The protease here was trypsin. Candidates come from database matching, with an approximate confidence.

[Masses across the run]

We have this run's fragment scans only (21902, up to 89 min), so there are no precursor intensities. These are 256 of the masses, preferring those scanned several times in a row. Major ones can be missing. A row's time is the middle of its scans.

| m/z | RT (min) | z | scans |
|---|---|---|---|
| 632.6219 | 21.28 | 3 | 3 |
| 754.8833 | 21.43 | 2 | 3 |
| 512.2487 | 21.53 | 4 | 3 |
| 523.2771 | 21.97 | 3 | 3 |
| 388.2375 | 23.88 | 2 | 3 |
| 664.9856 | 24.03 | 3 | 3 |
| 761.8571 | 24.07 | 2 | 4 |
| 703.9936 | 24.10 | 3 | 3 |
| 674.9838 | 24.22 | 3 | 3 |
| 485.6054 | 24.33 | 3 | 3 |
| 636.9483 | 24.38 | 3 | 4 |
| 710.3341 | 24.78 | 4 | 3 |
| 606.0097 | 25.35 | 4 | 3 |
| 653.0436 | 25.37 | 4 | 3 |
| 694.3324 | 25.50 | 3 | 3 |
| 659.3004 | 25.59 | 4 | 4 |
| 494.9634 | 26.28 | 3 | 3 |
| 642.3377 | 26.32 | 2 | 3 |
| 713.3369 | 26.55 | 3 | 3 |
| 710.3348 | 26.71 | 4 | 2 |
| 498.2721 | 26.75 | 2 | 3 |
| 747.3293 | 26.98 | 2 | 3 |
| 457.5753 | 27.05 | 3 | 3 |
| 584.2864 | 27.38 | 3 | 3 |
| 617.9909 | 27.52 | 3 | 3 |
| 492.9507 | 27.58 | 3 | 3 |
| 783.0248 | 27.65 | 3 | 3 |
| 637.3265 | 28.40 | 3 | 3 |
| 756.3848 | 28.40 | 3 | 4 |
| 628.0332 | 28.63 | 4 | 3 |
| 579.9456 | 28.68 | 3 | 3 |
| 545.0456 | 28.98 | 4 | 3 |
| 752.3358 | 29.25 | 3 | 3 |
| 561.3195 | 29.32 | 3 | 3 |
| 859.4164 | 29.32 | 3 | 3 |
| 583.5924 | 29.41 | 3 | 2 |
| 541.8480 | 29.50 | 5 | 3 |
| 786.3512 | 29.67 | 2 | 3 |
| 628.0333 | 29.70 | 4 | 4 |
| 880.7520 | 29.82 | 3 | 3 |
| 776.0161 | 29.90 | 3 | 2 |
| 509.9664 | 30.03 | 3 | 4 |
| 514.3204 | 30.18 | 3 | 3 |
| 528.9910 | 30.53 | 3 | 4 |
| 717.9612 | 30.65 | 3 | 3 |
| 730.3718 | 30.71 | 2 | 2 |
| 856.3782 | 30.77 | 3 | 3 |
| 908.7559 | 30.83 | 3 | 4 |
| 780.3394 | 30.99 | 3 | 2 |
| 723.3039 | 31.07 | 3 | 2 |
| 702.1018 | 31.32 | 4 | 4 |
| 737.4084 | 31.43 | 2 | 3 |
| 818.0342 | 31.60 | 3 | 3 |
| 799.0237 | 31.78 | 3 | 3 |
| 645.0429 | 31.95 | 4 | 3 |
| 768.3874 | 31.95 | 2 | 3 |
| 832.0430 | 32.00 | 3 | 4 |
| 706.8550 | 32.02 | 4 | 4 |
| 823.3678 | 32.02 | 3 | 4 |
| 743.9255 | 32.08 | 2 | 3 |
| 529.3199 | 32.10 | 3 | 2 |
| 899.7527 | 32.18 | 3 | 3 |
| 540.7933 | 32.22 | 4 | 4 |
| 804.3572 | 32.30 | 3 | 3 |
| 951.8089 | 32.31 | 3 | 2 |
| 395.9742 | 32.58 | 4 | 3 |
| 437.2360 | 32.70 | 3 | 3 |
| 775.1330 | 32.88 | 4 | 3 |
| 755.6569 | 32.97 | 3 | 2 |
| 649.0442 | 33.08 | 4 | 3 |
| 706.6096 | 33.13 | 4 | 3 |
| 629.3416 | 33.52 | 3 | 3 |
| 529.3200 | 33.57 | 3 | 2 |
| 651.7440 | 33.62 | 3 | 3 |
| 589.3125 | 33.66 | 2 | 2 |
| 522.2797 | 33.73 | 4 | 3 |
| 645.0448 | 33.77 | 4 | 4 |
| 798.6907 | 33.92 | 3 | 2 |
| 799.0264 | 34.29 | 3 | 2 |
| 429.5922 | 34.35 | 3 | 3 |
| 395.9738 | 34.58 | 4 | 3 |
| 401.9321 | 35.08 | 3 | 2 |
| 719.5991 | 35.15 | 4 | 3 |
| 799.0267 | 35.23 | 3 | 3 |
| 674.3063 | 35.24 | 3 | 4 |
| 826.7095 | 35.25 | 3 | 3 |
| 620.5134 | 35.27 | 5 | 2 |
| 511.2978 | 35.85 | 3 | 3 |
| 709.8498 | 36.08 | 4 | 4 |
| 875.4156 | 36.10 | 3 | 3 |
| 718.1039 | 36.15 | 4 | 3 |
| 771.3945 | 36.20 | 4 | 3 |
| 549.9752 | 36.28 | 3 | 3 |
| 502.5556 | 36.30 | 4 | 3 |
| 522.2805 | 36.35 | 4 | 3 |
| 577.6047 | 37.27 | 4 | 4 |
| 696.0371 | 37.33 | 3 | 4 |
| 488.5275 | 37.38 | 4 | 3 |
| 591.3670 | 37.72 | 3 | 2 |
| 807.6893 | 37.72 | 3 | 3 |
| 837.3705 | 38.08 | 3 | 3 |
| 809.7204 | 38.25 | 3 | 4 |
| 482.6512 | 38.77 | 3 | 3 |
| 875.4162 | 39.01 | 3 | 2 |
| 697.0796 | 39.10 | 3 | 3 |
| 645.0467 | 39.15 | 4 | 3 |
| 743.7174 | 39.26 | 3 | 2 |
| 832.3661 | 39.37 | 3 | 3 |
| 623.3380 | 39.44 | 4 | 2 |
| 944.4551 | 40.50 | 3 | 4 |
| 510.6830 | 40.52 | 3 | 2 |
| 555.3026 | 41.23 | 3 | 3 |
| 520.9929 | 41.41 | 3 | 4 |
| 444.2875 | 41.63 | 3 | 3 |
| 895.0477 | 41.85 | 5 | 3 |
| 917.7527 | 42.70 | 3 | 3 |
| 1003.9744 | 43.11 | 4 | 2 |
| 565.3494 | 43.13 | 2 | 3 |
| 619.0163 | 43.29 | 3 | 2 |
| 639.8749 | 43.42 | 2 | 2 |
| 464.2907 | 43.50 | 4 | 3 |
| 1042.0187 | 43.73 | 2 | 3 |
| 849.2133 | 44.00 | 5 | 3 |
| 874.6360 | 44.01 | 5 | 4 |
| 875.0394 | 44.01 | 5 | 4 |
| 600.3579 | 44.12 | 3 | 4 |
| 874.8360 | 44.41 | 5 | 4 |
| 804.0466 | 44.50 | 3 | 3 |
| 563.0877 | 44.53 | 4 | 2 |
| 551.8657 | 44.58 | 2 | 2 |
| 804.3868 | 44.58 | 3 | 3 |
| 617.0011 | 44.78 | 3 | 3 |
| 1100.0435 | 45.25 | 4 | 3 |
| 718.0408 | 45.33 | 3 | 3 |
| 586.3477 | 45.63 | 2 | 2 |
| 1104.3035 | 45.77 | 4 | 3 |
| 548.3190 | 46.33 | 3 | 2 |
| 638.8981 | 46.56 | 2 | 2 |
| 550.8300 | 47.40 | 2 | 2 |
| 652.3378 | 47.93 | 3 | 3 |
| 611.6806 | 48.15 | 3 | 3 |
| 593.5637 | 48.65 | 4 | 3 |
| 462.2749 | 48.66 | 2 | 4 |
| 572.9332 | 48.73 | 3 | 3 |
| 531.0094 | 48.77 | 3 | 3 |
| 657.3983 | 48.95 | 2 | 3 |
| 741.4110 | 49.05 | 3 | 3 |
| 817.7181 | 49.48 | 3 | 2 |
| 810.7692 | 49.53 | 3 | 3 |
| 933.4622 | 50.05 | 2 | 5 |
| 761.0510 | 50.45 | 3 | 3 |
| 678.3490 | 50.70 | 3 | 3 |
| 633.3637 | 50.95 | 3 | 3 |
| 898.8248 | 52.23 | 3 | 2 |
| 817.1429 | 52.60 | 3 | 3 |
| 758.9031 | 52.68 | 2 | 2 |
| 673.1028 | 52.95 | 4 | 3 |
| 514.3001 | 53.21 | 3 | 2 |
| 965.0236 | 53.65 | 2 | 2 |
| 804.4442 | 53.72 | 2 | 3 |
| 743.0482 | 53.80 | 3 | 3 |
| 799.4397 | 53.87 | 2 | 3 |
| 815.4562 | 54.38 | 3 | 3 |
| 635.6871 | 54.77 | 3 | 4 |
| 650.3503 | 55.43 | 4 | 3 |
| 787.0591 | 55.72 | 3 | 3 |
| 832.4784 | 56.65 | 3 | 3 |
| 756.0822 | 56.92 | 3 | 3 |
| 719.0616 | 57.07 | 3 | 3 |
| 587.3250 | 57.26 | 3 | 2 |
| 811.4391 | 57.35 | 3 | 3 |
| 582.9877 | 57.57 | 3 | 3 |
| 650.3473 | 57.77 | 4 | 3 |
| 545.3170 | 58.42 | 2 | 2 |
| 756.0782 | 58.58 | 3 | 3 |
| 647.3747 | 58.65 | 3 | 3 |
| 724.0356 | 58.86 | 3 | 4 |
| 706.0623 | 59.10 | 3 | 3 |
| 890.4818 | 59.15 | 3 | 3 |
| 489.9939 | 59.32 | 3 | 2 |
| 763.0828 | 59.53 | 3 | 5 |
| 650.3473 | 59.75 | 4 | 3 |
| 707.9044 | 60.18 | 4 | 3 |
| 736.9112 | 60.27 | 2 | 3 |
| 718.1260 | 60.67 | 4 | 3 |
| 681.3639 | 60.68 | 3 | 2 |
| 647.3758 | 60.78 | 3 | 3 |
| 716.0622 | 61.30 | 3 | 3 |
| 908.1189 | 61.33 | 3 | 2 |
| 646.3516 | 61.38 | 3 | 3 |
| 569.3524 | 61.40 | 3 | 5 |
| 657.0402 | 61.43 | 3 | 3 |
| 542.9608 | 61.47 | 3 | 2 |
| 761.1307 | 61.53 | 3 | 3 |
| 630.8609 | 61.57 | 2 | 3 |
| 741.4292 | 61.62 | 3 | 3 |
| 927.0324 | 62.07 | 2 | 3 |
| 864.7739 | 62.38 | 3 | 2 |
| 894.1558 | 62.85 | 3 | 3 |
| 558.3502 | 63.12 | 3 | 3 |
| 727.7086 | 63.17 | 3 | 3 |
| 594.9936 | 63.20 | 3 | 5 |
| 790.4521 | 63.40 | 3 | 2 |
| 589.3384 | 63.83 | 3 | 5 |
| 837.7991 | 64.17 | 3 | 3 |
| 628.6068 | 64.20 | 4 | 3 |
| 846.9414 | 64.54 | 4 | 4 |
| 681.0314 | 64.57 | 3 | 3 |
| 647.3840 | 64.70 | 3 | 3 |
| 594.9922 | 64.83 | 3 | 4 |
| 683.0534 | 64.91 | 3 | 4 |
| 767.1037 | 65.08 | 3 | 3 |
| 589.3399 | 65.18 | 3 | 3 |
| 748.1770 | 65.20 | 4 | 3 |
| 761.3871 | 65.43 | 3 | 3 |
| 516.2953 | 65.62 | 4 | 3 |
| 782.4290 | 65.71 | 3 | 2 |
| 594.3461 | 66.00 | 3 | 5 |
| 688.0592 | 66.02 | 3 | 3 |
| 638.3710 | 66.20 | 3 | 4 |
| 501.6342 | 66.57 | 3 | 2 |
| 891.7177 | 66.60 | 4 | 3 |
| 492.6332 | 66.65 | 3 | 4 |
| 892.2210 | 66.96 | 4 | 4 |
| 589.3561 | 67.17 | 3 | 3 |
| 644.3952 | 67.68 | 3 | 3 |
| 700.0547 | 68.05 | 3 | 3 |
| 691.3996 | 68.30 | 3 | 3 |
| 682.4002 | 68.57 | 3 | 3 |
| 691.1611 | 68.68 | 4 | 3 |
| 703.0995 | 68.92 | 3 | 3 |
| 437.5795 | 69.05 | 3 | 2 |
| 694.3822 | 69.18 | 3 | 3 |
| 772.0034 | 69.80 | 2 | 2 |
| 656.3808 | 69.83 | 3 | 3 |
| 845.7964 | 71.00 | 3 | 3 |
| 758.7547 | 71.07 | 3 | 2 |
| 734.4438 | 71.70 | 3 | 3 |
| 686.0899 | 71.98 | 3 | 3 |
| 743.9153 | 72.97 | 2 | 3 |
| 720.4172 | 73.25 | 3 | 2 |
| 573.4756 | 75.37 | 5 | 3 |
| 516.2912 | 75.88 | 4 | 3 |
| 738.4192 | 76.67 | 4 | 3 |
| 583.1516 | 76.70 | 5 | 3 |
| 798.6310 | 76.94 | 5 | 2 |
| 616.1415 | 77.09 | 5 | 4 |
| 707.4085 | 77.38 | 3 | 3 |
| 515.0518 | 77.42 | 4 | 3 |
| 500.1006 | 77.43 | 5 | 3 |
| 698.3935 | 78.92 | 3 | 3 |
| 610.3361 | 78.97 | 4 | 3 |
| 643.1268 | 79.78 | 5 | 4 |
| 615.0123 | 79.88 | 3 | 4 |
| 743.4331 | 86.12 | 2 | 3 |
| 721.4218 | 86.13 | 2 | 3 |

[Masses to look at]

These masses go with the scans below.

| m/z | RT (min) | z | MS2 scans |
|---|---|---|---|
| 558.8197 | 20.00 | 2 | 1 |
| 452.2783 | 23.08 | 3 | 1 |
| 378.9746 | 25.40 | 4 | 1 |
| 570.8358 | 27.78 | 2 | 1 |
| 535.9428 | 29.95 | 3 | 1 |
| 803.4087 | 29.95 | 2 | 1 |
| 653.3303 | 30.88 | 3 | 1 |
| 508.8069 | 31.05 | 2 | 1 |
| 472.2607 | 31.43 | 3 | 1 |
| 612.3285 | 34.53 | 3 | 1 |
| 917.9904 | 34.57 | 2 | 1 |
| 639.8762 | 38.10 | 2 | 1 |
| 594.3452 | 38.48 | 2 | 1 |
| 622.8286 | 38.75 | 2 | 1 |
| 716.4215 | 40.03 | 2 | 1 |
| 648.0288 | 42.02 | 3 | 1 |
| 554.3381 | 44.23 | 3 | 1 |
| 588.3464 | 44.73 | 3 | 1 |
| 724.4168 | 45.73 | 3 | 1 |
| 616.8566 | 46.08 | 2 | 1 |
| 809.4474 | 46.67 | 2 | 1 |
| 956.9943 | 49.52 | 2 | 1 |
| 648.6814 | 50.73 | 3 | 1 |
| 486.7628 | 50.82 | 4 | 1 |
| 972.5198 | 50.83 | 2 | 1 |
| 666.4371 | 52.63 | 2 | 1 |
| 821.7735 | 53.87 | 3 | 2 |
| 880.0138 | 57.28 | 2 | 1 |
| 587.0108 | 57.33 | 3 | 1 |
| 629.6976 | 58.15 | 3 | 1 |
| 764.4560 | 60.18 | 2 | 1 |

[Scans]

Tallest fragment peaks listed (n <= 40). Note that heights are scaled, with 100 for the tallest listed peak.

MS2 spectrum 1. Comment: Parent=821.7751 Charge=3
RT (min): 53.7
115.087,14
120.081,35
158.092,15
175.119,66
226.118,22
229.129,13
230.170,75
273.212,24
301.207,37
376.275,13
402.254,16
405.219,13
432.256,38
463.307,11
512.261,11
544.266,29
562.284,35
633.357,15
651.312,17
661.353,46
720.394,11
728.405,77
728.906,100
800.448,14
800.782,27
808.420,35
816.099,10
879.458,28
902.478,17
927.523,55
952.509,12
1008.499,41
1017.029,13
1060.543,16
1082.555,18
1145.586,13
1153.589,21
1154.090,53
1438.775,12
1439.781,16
Peaks accounted for:
  120.081 imm F
  158.092 y1-NH3
  175.119 y1
  226.118 int. PQ
  229.129 y2-NH3
  230.170 intact tag
  273.212 a1
  301.207 b1
  402.254 b2
  432.256 y4
  562.284 b3
  633.357 a4
  661.353 b4
  728.405 y13 2+
  728.906 y13 2+ isotope
  808.420 b5
  816.099 precursor-NH3 3+
  879.458 b6
  902.478 b14 2+
  927.523 y9
  1008.499 b7
  1438.775 y13-NH3
  1439.781 y13-NH3 isotope
Match: [TMT6plex]-ATC[Carbamidomethyl]VFAEPQFRPAVVESVAR (confident)

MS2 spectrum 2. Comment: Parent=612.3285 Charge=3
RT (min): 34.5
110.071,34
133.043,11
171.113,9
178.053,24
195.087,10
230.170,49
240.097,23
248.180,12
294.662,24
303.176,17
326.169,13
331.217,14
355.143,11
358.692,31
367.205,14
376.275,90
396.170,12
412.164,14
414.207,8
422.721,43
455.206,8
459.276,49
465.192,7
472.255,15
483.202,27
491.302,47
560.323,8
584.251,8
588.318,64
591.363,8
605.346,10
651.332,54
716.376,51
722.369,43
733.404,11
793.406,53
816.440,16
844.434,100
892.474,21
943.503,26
Peaks accounted for:
  133.043 imm C(cam)
  171.113 int. VA
  230.170 intact tag
  326.169 y3 2+
  331.217 b1
  376.275 y1
  459.276 b2
  491.302 y2
  560.323 a3
  588.318 b3
  651.332 y3
  716.376 b4
  722.369 y4
  793.406 y5
  816.440 a5
  844.434 b5
  892.474 y6
  943.503 b6
Match: [TMT6plex]-TQEQQVVAAC[Carbamidomethyl]DK[TMT6plex] (confident)

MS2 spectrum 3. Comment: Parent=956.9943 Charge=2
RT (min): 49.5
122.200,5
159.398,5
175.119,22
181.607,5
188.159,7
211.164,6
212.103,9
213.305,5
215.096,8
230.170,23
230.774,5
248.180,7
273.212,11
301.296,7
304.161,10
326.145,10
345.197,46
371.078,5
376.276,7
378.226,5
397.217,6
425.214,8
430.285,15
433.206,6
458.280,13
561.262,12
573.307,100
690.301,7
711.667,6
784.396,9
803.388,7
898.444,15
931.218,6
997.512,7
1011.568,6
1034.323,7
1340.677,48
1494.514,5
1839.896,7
Peaks accounted for:
  175.119 y1
  212.103 int. PN
  230.170 intact tag
  304.161 y2
  326.145 int. PNN
  345.197 b1
  425.214 int. PNNV
  430.285 a2
  433.206 y3
  458.280 b2
  561.262 y4
  573.307 b3
  690.301 y5
  784.396 b5
  803.388 y6
  898.444 b6
  997.512 b7
  1340.677 y11
Match: [TMT6plex]-DLDPNNVIIEQEER (confident)

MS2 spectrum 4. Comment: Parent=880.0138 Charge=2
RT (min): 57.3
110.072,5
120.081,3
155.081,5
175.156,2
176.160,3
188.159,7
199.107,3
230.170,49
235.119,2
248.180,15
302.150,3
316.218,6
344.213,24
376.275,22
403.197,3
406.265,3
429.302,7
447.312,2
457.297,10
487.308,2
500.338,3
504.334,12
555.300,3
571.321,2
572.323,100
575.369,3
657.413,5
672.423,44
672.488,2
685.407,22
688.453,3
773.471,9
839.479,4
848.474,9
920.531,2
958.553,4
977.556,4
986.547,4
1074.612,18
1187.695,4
Peaks accounted for:
  120.081 imm F
  155.081 int. PG
  199.107 int. TP
  230.170 intact tag
  302.150 int. PGF
  316.218 a1
  344.213 b1
  376.275 y1
  403.197 int. PGFT
  429.302 a2
  457.297 b2
  487.308 y2-NH3
  504.334 y2
  555.300 b3-NH3
  572.323 b3
  575.369 y3
  657.413 a4
  672.423 y4
  685.407 b4
  773.471 y5
  839.479 b6
  920.531 y6
  958.553 a7
  977.556 y7
  986.547 b7
  1074.612 y8
  1187.695 y9
Match: [TMT6plex]-NLDLPGFTPAQK[TMT6plex] (confident)

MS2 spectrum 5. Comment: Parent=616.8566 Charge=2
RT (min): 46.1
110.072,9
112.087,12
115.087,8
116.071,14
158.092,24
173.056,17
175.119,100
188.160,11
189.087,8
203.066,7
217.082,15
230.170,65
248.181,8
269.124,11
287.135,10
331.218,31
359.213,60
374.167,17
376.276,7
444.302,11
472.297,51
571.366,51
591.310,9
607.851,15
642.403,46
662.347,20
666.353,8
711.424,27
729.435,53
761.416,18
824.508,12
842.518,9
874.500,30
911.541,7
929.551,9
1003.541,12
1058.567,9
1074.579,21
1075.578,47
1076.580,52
Peaks accounted for:
  112.087 imm R-NH3
  158.092 y1-NH3
  175.119 y1
  189.087 int. SE-CO
  217.082 int. SE
  230.170 intact tag
  287.135 y2-NH3
  331.218 a1
  359.213 b1
  374.167 y3-NH3
  444.302 a2
  472.297 b2
  571.366 b3
  591.310 y5
  607.851 precursor-H2O 2+
  642.403 b4
  662.347 y6
  711.424 b5-H2O
  729.435 b5
  761.416 y7
  824.508 b6-H2O
  842.518 b6
  874.500 y8
  911.541 b7-H2O
  929.551 b7
Match: [TMT6plex]-ELVASLSER (confident)

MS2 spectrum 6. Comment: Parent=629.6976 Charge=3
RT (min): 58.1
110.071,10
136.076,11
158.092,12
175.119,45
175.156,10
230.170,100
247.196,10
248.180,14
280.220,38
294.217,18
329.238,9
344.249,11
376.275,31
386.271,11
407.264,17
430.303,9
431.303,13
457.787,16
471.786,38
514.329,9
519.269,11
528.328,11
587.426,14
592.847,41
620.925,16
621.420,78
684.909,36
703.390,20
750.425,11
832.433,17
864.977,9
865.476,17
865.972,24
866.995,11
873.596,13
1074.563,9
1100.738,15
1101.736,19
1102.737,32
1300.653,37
Peaks accounted for:
  158.092 y1-NH3
  175.119 y1
  230.170 intact tag
  294.217 b1 2+
  407.264 b3 2+
  471.786 b4 2+
  519.269 y5
  528.328 b5 2+
  587.426 b1
  592.847 b6 2+
  684.909 b8 2+
  703.390 y7
  750.425 b9 2+
  832.433 y8
  1074.563 y10
  1300.653 y12
Match: [TMT6plex]-K[TMT6plex]PEEIEALMAAAR (confident)

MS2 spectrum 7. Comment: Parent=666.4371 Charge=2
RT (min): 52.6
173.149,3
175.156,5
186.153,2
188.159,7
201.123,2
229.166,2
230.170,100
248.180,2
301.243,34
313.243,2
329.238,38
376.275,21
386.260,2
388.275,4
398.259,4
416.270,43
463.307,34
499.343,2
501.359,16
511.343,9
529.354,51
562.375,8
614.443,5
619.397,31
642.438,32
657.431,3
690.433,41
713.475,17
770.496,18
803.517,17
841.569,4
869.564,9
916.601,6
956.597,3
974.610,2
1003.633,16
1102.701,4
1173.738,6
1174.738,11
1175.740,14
Peaks accounted for:
  201.123 int. SL
  230.170 intact tag
  301.243 a1
  329.238 b1
  376.275 y1
  388.275 a2
  398.259 b2-H2O
  416.270 b2
  463.307 y2
  501.359 a3
  511.343 b3-H2O
  529.354 b3
  562.375 y3
  614.443 a4
  619.397 y4
  642.438 b4
  657.431 precursor-H2O 2+
  690.433 y5
  713.475 b5
  770.496 b6
  803.517 y6
  841.569 a7
  869.564 b7
  916.601 y7
  956.597 b8
  1003.633 y8
Match: [TMT6plex]-VSLIAGVSK[TMT6plex] (confident)

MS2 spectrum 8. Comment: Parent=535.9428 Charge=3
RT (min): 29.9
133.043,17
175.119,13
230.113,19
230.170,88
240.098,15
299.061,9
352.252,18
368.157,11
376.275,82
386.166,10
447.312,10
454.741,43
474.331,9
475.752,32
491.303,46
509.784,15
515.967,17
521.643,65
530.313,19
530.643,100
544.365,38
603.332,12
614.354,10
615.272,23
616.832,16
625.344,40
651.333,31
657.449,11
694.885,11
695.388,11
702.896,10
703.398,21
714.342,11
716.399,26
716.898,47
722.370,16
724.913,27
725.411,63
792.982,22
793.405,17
Relative to scan 2, the neutral mass is about 229.16 Da lighter. The peaks in common include that scan's y1, y2, y3, y4 and y5. Shifted by that mass: that scan's b2 to 230.113, b5 to 615.272, b6 to 714.342.
Peaks accounted for:
  133.043 imm C(cam)
  230.113 b2
  230.170 intact tag
  368.157 int. QEQ-H2O
  376.275 y1
  386.166 int. QEQ
  491.303 y2
  615.272 b5
  651.333 y3
  714.342 b6
  722.370 y4
  793.405 y5
Match: TQEQQVVAAC[Carbamidomethyl]DK[TMT6plex] (confident)

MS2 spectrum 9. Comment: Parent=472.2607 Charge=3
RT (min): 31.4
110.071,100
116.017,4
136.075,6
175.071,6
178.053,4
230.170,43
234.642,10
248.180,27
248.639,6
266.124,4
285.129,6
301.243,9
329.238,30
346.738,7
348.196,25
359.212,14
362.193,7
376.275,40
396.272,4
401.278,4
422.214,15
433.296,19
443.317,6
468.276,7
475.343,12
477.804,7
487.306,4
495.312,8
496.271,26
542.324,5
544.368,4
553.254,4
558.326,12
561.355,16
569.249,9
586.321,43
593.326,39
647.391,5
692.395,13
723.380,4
Peaks accounted for:
  110.071 imm H
  230.170 intact tag
  301.243 a1
  329.238 b1
  362.193 b4 2+
  376.275 y1
  433.296 y2
  558.326 a3
  586.321 b3
  593.326 y3
  692.395 y4
  723.380 b4
Match: [TMT6plex]-VPC[Carbamidomethyl]HVC[Carbamidomethyl]GK[TMT6plex] (confident)

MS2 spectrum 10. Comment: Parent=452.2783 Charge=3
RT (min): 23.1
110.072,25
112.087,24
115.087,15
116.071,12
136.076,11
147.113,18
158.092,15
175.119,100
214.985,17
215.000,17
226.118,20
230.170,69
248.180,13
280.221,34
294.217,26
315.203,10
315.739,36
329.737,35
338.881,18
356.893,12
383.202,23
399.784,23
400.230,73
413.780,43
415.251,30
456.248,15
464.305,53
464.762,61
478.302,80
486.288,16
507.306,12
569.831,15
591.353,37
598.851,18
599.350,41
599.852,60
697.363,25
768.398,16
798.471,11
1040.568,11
Peaks accounted for:
  112.087 imm R-NH3
  158.092 y1-NH3
  175.119 y1
  230.170 intact tag
  294.217 b1 2+
  329.737 b2 2+
  383.202 y3-NH3
  400.230 y3
  413.780 b4 2+
  478.302 b5 2+
  697.363 y6
  768.398 y7
Match: [TMT6plex]-K[TMT6plex]APAEPQR (confident)

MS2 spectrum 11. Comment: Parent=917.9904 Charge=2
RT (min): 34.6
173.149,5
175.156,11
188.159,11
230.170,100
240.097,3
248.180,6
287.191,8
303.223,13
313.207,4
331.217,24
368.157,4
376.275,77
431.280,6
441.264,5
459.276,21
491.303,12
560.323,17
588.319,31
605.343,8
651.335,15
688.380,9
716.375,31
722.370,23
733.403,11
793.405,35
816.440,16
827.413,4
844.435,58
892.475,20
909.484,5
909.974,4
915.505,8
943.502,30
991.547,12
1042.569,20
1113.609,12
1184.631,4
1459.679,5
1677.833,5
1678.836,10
The same neutral mass as scan 2, in a different charge state and at about the same time. Shared peaks include scan 2's b5, b6, y1, y2, y3, y4, y5 and y6.
Peaks accounted for:
  230.170 intact tag
  303.223 a1
  331.217 b1
  376.275 y1
  431.280 a2
  441.264 b2-H2O
  459.276 b2
  491.303 y2
  560.323 a3
  588.319 b3
  651.335 y3
  688.380 a4
  716.375 b4
  722.370 y4
  793.405 y5
  816.440 a5
  827.413 b5-NH3
  844.435 b5
  892.475 y6
  909.484 precursor-NH3 2+
  915.505 a6
  943.502 b6
  991.547 y7
  1042.569 b7
  1113.609 b8
Match: [TMT6plex]-TQEQQVVAAC[Carbamidomethyl]DK[TMT6plex] (confident)

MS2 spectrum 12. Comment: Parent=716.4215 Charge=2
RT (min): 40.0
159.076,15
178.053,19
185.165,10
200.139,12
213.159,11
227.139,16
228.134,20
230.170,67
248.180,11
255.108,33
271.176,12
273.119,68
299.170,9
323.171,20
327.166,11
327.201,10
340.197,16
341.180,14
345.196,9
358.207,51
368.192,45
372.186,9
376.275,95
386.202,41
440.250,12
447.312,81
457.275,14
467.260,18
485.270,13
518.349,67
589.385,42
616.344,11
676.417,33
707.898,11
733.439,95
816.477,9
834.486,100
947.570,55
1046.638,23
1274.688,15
Peaks accounted for:
  159.076 b2
  185.165 int. IV-CO
  213.159 int. IV
  228.134 int. GGI
  230.170 intact tag
  255.108 b4-H2O
  273.119 b4
  299.170 int. AGGI
  327.201 int. GGIV
  358.207 a5
  368.192 b5-H2O
  376.275 y1
  386.202 b5
  447.312 y2
  457.275 a6
  467.260 b6-H2O
  485.270 b6
  518.349 y3
  589.385 y4
  676.417 y5
  733.439 y6
  816.477 y7-H2O
  834.486 y7
  947.570 y8
  1046.638 y9
Match: SAGGIVLTGSAAAK[TMT6plex] (confident)

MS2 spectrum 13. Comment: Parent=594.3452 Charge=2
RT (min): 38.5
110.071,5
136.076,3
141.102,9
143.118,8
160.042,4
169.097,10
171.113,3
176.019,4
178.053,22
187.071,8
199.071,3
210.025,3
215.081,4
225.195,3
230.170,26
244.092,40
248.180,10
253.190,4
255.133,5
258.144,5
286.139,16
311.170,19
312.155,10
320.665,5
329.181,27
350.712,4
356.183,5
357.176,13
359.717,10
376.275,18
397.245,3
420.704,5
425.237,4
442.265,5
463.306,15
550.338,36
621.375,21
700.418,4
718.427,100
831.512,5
Peaks accounted for:
  141.102 int. PA-CO
  143.118 int. GL-CO
  169.097 int. PA
  171.113 int. GL
  187.071 b2
  230.170 intact tag
  244.092 b3
  286.139 int. DGL
  329.181 a4
  350.712 y5-H2O 2+
  357.176 b4
  359.717 y5 2+
  376.275 y1
  463.306 y2
  550.338 y3
  621.375 y4
  700.418 y5-H2O
  718.427 y5
  831.512 y6
Match: ADGLLPASSK[TMT6plex] (confident)

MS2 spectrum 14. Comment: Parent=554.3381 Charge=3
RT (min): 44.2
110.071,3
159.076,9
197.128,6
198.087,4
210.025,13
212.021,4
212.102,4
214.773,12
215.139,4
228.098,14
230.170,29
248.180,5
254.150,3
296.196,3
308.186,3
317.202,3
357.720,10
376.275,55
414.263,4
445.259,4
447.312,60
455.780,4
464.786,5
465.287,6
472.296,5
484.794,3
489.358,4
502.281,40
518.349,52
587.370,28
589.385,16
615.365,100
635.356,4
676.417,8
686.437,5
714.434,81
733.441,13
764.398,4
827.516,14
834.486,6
Compared with scan 12, the neutral mass is about 229.16 Da heavier. Shared peaks include that scan's y1, y2, y3, y4, y5, y6 and y7. Shifted by that mass: that scan's b4 to 502.281, b5 to 615.365, b6 to 714.434.
Peaks accounted for:
  159.076 int. TG
  197.128 int. LT-H2O
  215.139 int. LT
  230.170 intact tag
  317.202 b1
  376.275 y1
  445.259 b3
  447.312 y2
  465.287 y8-H2O 2+
  502.281 b4
  518.349 y3
  587.370 a5
  589.385 y4
  615.365 b5
  676.417 y5
  686.437 a6
  714.434 b6
  733.441 y6
  827.516 b7
  834.486 y7
Match: [TMT6plex]-SAGGIVLTGSAAAK[TMT6plex] (confident)

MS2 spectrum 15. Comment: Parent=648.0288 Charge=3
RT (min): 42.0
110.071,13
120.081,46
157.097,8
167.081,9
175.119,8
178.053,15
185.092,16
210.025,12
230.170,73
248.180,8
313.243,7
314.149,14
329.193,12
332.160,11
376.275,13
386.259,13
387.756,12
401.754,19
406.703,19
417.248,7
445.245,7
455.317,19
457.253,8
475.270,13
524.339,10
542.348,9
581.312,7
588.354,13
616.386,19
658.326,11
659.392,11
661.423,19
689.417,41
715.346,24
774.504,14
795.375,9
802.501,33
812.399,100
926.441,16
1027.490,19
Peaks accounted for:
  120.081 imm F
  157.097 int. PS-CO
  167.081 int. PS-H2O
  175.119 y1
  185.092 int. PS
  230.170 intact tag
  314.149 int. PSF-H2O
  329.193 y3
  332.160 int. PSF
  401.754 b5 2+
  406.703 y8 2+
  445.245 int. PSFL
  455.317 b2
  457.253 y4
  524.339 b3-H2O
  542.348 b3
  658.326 y6
  661.423 a4
  689.417 b4
  715.346 y7
  774.504 a5
  795.375 y8-NH3
  802.501 b5
  812.399 y8
  926.441 y9
  1027.490 y10
Match: K[TMT6plex]PSFLITNPGSNQGPR (confident)

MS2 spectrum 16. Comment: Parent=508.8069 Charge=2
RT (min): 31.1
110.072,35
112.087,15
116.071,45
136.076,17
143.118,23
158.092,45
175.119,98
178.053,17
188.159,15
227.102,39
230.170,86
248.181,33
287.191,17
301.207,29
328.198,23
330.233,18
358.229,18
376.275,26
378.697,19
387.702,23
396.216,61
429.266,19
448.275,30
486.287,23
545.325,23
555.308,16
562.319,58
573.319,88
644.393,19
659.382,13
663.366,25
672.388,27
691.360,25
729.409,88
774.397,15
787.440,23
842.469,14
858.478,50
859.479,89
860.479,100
Peaks accounted for:
  112.087 imm R-NH3
  158.092 y1-NH3
  175.119 y1
  230.170 intact tag
  287.191 b1
  328.198 y3-NH3
  330.233 a2
  358.229 b2
  429.266 b3
  486.287 b4
  545.325 a5
  555.308 b5-H2O
  573.319 b5
  644.393 a6
  659.382 y7
  672.388 b6
  729.409 b7
Match: [TMT6plex]-GAAGSVGLR (confident)

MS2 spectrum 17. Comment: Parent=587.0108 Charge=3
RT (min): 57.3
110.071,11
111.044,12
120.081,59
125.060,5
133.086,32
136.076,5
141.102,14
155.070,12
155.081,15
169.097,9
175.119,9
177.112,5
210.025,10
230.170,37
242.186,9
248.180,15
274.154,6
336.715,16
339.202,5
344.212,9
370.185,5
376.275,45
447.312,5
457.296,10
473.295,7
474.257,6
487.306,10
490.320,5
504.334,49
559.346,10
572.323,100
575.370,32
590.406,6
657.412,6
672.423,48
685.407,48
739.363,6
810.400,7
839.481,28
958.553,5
Same neutral mass as scan 4, at another charge and at about the same time. Recurring here: scan 4's b2, b3, b4, b6, y1, y2, y3 and y4.
Peaks accounted for:
  120.081 imm F
  141.102 int. PA-CO
  155.081 int. PG
  169.097 int. PA
  230.170 intact tag
  336.715 y4 2+
  344.212 b1
  376.275 y1
  457.296 b2
  487.306 y2-NH3
  504.334 y2
  572.323 b3
  575.370 y3
  657.412 a4
  672.423 y4
  685.407 b4
  839.481 b6
Match: [TMT6plex]-NLDLPGFTPAQK[TMT6plex] (confident)

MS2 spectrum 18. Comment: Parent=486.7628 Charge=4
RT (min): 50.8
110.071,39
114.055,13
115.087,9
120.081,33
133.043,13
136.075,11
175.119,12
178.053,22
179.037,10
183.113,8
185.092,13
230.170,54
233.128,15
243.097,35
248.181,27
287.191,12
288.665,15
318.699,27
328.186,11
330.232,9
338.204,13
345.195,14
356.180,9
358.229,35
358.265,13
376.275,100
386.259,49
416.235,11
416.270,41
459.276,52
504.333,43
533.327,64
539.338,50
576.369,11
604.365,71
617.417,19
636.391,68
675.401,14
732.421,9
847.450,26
Peaks accounted for:
  120.081 imm F
  133.043 imm C(cam)
  136.075 imm Y
  230.170 intact tag
  287.191 b1
  318.699 y3 2+
  358.265 a2
  376.275 y1
  386.259 b2
  533.327 b3
  539.338 y2
  576.369 a4
  604.365 b4
  636.391 y3
  675.401 b5
  732.421 b6
  847.450 b7
Match: [TMT6plex]-GVFAAGDC[Carbamidomethyl]TTVPYK[TMT6plex] (confident)

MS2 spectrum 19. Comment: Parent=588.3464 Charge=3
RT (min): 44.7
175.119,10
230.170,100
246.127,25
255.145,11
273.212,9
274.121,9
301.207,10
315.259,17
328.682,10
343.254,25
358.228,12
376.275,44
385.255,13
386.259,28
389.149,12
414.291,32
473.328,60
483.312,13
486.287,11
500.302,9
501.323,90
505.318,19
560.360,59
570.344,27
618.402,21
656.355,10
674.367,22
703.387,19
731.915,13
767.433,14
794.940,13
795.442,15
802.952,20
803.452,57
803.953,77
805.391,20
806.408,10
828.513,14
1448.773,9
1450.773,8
Peaks accounted for:
  230.170 intact tag
  273.212 a1
  301.207 b1
  358.228 b2
  376.275 y1
  486.287 b3
  505.318 y2
  618.402 y3
  656.355 b5-H2O
  674.367 b5
  731.915 y11 2+
  828.513 y5-NH3
Match: [TMT6plex]-AGQTSMIARLEK[TMT6plex] (confident)

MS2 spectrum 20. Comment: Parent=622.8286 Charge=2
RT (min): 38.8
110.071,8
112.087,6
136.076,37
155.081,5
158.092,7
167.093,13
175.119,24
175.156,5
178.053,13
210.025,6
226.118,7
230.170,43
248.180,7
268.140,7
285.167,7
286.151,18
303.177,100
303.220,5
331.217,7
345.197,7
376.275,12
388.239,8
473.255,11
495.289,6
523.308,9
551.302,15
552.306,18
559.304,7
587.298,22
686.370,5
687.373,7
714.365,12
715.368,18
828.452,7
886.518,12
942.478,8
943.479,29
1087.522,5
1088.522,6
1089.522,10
Peaks accounted for:
  112.087 imm R-NH3
  136.076 imm Y
  158.092 y1-NH3
  175.119 y1
  230.170 intact tag
  285.167 y2-H2O
  286.151 y2-NH3
  303.177 y2
  303.220 a1
  331.217 b1
  388.239 b2
  523.308 a3
  551.302 b3
  686.370 a4
  714.365 b4
  942.478 b6
Match: [TMT6plex]-TGYYLDQR (confident)

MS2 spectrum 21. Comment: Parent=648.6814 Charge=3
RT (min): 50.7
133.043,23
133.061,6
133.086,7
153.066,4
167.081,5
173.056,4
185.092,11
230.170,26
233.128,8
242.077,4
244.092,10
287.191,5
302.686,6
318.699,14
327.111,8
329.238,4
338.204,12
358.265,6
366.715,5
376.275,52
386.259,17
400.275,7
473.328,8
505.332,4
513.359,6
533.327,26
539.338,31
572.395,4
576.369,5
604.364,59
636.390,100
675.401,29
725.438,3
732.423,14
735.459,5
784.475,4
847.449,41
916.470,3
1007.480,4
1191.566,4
The same neutral mass as scan 18, at another charge and at about the same time. The peaks in common include that scan's b4, b5, b6, b7, y1, y2, y3 and y3 2+.
Peaks accounted for:
  133.043 imm C(cam)
  173.056 int. GD
  230.170 intact tag
  244.092 int. AGD
  287.191 b1
  318.699 y3 2+
  358.265 a2
  376.275 y1
  386.259 b2
  505.332 a3
  533.327 b3
  539.338 y2
  576.369 a4
  604.364 b4
  636.390 y3
  675.401 b5
  732.423 b6
  735.459 y4
  847.449 b7
  1007.480 b8
  1191.566 b10-H2O
Match: [TMT6plex]-GVFAAGDC[Carbamidomethyl]TTVPYK[TMT6plex] (confident)

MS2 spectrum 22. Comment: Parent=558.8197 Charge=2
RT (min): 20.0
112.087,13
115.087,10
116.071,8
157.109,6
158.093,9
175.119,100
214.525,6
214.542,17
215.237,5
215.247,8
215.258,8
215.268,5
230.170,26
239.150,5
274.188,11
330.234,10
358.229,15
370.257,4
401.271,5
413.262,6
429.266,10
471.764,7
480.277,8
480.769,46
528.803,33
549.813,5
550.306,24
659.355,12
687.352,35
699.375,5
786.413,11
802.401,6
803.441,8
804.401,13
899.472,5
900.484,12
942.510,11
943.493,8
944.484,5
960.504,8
Peaks accounted for:
  112.087 imm R-NH3
  157.109 y1-H2O
  158.093 y1-NH3
  175.119 y1
  230.170 intact tag
  330.234 a1
  358.229 b1
  401.271 a2
  413.262 y3-NH3
  429.266 b2
  471.764 b6 2+
  549.813 precursor-H2O 2+
  550.306 precursor-NH3 2+
  659.355 a4
  687.352 b4
  786.413 b5
  942.510 b6
Match: [TMT6plex]-QAEEVRR (fairly confident)

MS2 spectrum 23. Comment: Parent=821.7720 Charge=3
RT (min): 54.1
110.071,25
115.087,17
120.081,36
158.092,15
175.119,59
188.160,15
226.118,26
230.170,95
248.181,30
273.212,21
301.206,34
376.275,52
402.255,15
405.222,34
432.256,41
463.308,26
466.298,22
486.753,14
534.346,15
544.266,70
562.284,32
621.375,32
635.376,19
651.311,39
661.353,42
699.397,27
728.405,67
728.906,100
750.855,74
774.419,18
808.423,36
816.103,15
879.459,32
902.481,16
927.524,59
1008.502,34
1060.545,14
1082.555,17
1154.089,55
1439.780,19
The same precursor as scan 1 and at about the same time. The peaks in common include scan 1's b5, b6, b7, b14 2+, y1, y4, y9 and y13 2+.
Peaks accounted for:
  120.081 imm F
  158.092 y1-NH3
  175.119 y1
  226.118 int. PQ
  230.170 intact tag
  273.212 a1
  301.206 b1
  402.255 b2
  432.256 y4
  562.284 b3
  661.353 b4
  728.405 y13 2+
  728.906 y13 2+ isotope
  808.423 b5
  816.103 precursor-NH3 3+
  879.459 b6
  902.481 b14 2+
  927.524 y9
  1008.502 b7
Match: [TMT6plex]-ATC[Carbamidomethyl]VFAEPQFRPAVVESVAR (confident)

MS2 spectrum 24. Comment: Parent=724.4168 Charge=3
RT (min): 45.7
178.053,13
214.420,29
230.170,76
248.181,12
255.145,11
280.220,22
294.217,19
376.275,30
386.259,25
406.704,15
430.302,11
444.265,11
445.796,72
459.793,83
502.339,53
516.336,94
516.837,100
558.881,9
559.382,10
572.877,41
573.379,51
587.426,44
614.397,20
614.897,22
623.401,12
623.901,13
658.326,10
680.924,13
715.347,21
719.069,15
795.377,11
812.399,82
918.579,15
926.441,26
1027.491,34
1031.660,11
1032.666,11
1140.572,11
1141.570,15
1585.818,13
Relative to scan 15, the neutral mass is about 229.16 Da heavier. The peaks in common include scan 15's y6, y7, y8, y8 2+, y9 and y10. Moved by the same mass, divided by the ion's charge: scan 15's b4 to 918.579, b5 to 1031.660, b5 2+ to 516.336.
Peaks accounted for:
  230.170 intact tag
  255.145 y2-NH3
  294.217 b1 2+
  386.259 b3 2+
  406.704 y8 2+
  459.793 b4 2+
  516.336 b5 2+
  516.837 b5 2+ isotope
  572.877 b6 2+
  573.379 b6 2+ isotope
  587.426 b1
  614.397 b7-H2O 2+
  614.897 b7-H2O 2+ isotope
  623.401 b7 2+
  623.901 b7 2+ isotope
  658.326 y6
  715.347 y7
  795.377 y8-NH3
  812.399 y8
  918.579 b4
  926.441 y9
  1027.491 y10
  1031.660 b5
  1032.666 b5 isotope
  1140.572 y11
  1141.570 y11 isotope
Match: [TMT6plex]-K[TMT6plex]PSFLITNPGSNQGPR (confident)

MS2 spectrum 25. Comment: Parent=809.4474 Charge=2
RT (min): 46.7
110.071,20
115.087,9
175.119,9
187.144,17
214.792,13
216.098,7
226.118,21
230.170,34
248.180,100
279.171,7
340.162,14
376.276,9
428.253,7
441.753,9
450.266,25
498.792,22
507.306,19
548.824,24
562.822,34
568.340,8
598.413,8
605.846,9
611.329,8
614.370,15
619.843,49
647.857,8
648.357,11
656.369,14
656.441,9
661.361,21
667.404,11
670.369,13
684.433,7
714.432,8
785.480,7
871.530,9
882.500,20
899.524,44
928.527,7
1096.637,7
Peaks accounted for:
  216.098 int. TN
  226.118 int. PQ
  230.170 intact tag
  279.171 y2
  340.162 int. NPQ
  441.753 b6-NH3 2+
  450.266 b6 2+
  498.792 b7 2+
  562.822 b8 2+
  568.340 b3-NH3
  611.329 b9-NH3 2+
  619.843 b9 2+
  656.441 a4
  661.361 b10-H2O 2+
  667.404 b4-NH3
  670.369 b10 2+
  684.433 b4
  785.480 b5
  871.530 a6
  882.500 b6-NH3
  899.524 b6
Match: [TMT6plex]-RQAVTNPQNTLF (confident)

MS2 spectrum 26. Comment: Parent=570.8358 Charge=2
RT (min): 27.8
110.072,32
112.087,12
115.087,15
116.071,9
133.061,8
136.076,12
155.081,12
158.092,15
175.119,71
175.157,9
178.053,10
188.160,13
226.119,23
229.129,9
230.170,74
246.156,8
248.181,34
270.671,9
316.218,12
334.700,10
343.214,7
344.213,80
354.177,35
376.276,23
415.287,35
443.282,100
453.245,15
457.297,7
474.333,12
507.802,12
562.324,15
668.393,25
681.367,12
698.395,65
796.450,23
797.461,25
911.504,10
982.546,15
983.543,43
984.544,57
Peaks accounted for:
  112.087 imm R-NH3
  158.092 y1-NH3
  175.119 y1
  226.119 int. PQ
  229.129 y2-NH3
  230.170 intact tag
  246.156 y2
  316.218 a1
  344.213 b1
  354.177 int. PQQ
  415.287 a2
  443.282 b2
  453.245 int. VPQQ
  562.324 precursor-NH3 2+
  668.393 b4
  681.367 y6-NH3
  698.395 y6
  796.450 b5
  797.461 y7
Match: [TMT6plex]-NVPQQVAR (confident)

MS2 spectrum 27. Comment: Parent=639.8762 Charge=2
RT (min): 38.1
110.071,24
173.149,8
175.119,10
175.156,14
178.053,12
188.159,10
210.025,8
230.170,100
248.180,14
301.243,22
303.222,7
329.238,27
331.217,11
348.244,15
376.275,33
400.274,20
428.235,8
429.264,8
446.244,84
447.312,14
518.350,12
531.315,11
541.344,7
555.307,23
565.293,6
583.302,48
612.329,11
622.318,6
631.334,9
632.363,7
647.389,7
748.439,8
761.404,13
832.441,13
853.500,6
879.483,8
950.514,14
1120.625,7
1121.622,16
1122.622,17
Peaks accounted for:
  230.170 intact tag
  301.243 a1
  329.238 b1
  376.275 y1
  400.274 b2
  447.312 y2
  518.350 y3
  531.315 b3
  632.363 b4
  647.389 y4
  748.439 y5
  761.404 b5
  832.441 b6
  879.483 y6
  950.514 y7
Match: [TMT6plex]-VAMTEAAK[TMT6plex] (confident)

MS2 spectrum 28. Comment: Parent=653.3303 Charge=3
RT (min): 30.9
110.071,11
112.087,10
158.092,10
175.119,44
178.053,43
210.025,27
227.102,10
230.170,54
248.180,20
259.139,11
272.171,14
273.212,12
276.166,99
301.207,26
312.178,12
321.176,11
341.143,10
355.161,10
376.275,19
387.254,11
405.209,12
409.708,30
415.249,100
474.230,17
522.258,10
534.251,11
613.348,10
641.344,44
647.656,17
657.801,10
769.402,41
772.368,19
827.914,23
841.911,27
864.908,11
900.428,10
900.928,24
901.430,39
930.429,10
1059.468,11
Peaks accounted for:
  112.087 imm R-NH3
  158.092 y1-NH3
  175.119 y1
  227.102 int. PE
  230.170 intact tag
  259.139 y2-NH3
  273.212 a1
  276.166 y2
  301.207 b1
  341.143 int. NPE
  355.161 int. PEQ
  387.254 a2
  405.209 y3
  409.708 y6 2+
  415.249 b2
  474.230 y7 2+
  534.251 y4
  613.348 a4
  641.344 b4
  647.656 precursor-NH3 3+
  769.402 b5
  772.368 y12 2+
  841.911 b12 2+
  930.429 y7-NH3
  1059.468 y8-NH3
Match: [TMT6plex]-ANPEQLEEQREETR (confident)

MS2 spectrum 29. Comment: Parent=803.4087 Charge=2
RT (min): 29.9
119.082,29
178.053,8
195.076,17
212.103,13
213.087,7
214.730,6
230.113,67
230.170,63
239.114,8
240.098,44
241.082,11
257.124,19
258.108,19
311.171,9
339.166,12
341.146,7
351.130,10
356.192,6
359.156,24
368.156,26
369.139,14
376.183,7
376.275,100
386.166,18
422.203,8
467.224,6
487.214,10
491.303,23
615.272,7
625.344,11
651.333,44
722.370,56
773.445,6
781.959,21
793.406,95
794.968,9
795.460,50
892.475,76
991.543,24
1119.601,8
The same neutral mass as scan 8, in a different charge state and at about the same time. The peaks in common include that scan's b2, b5, y1, y2, y3, y4 and y5.
Peaks accounted for:
  212.103 b2-H2O
  213.087 b2-NH3
  230.113 b2
  230.170 intact tag
  240.098 int. QE-H2O
  257.124 int. QQ
  258.108 int. QE
  341.146 b3-H2O
  356.192 int. QQV
  359.156 b3
  368.156 int. QEQ-H2O
  376.275 y1
  386.166 int. QEQ
  487.214 b4
  491.303 y2
  615.272 b5
  651.333 y3
  722.370 y4
  793.406 y5
  892.475 y6
  991.543 y7
  1119.601 y8
Match: TQEQQVVAAC[Carbamidomethyl]DK[TMT6plex] (confident)

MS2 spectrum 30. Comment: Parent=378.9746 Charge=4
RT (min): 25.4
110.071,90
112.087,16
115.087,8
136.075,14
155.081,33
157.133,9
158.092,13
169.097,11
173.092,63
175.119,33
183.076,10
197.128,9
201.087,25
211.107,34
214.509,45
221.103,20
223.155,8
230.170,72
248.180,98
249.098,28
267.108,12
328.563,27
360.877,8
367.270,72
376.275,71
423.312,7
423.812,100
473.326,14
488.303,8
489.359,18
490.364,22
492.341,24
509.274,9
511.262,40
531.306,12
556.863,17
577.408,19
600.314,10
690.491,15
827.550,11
Peaks accounted for: nothing assigned
Match: unknown

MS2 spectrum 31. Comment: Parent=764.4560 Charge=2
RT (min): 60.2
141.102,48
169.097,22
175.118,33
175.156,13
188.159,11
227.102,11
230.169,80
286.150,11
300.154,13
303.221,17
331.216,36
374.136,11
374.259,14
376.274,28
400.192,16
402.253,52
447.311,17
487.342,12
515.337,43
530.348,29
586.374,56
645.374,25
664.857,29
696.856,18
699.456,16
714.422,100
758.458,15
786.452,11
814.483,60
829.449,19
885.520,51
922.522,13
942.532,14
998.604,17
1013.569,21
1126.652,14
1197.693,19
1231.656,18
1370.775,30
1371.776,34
Peaks accounted for:
  175.118 y1
  230.169 intact tag
  286.150 y2-NH3
  300.154 int. AID
  303.221 a1
  331.216 b1
  374.259 a2
  400.192 y3-NH3
  402.253 b2
  487.342 a3
  515.337 b3
  586.374 b4
  699.456 b5
  714.422 y6
  814.483 b6
  829.449 y7
  885.520 b7
  942.532 y8
  998.604 b8
  1013.569 y9
  1126.652 y10
  1197.693 y11
Match: [TMT6plex]-TALAIDAIINQR (confident)

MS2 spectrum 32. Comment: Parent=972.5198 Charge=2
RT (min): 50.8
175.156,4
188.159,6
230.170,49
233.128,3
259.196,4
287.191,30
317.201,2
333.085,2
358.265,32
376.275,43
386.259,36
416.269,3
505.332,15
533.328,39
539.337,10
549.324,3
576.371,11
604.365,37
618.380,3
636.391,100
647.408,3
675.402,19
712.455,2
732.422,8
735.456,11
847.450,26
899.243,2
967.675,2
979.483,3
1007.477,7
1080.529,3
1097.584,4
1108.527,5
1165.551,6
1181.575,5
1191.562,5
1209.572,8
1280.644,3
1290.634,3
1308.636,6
The same neutral mass as scan 21, at another charge and at about the same time. Recurring here: that scan's b5, b6, b7, b8, y1, y2, y3 and y4.
Peaks accounted for:
  230.170 intact tag
  259.196 a1
  287.191 b1
  333.085 int. GDC[Carbamidomethyl]
  358.265 a2
  376.275 y1
  386.259 b2
  505.332 a3
  533.328 b3
  539.337 y2
  576.371 a4
  604.365 b4
  618.380 y3-H2O
  636.391 y3
  647.408 a5
  675.402 b5
  732.422 b6
  735.456 y4
  847.450 b7
  979.483 a8
  1007.477 b8
  1080.529 a9
  1097.584 y7
  1108.527 b9
  1181.575 a10
  1191.562 b10-H2O
  1209.572 b10
  1280.644 a11
  1290.634 b11-H2O
  1308.636 b11
Match: [TMT6plex]-GVFAAGDC[Carbamidomethyl]TTVPYK[TMT6plex] (confident)

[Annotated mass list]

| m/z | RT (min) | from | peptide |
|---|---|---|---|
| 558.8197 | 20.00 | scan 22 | [TMT6plex]-QAEEVRR |
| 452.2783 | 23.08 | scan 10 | [TMT6plex]-K[TMT6plex]APAEPQR |
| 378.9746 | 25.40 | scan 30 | not assigned |
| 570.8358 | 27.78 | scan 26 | [TMT6plex]-NVPQQVAR |
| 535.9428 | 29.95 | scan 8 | TQEQQVVAAC[Carbamidomethyl]DK[TMT6plex] |
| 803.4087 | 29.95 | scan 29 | TQEQQVVAAC[Carbamidomethyl]DK[TMT6plex] |
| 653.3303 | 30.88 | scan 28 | [TMT6plex]-ANPEQLEEQREETR |
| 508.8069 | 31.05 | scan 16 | [TMT6plex]-GAAGSVGLR |
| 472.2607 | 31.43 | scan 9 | [TMT6plex]-VPC[Carbamidomethyl]HVC[Carbamidomethyl]GK[TMT6plex] |
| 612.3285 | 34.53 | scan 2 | [TMT6plex]-TQEQQVVAAC[Carbamidomethyl]DK[TMT6plex] |
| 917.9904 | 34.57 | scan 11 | [TMT6plex]-TQEQQVVAAC[Carbamidomethyl]DK[TMT6plex] |
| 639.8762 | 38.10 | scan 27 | [TMT6plex]-VAMTEAAK[TMT6plex] |
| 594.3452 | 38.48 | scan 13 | ADGLLPASSK[TMT6plex] |
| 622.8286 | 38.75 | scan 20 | [TMT6plex]-TGYYLDQR |
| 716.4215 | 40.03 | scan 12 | SAGGIVLTGSAAAK[TMT6plex] |
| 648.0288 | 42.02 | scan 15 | K[TMT6plex]PSFLITNPGSNQGPR |
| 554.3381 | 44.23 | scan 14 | [TMT6plex]-SAGGIVLTGSAAAK[TMT6plex] |
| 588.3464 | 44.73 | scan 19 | [TMT6plex]-AGQTSMIARLEK[TMT6plex] |
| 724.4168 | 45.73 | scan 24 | [TMT6plex]-K[TMT6plex]PSFLITNPGSNQGPR |
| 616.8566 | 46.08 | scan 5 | [TMT6plex]-ELVASLSER |
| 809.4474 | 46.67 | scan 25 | [TMT6plex]-RQAVTNPQNTLF |
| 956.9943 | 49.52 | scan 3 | [TMT6plex]-DLDPNNVIIEQEER |
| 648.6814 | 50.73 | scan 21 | [TMT6plex]-GVFAAGDC[Carbamidomethyl]TTVPYK[TMT6plex] |
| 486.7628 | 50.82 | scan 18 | [TMT6plex]-GVFAAGDC[Carbamidomethyl]TTVPYK[TMT6plex] |
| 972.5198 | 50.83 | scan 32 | [TMT6plex]-GVFAAGDC[Carbamidomethyl]TTVPYK[TMT6plex] |
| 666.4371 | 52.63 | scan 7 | [TMT6plex]-VSLIAGVSK[TMT6plex] |
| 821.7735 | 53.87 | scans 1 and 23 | [TMT6plex]-ATC[Carbamidomethyl]VFAEPQFRPAVVESVAR |
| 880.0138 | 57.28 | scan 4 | [TMT6plex]-NLDLPGFTPAQK[TMT6plex] |
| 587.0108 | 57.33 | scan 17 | [TMT6plex]-NLDLPGFTPAQK[TMT6plex] |
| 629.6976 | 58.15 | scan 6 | [TMT6plex]-K[TMT6plex]PEEIEALMAAAR |
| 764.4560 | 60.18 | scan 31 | [TMT6plex]-TALAIDAIINQR |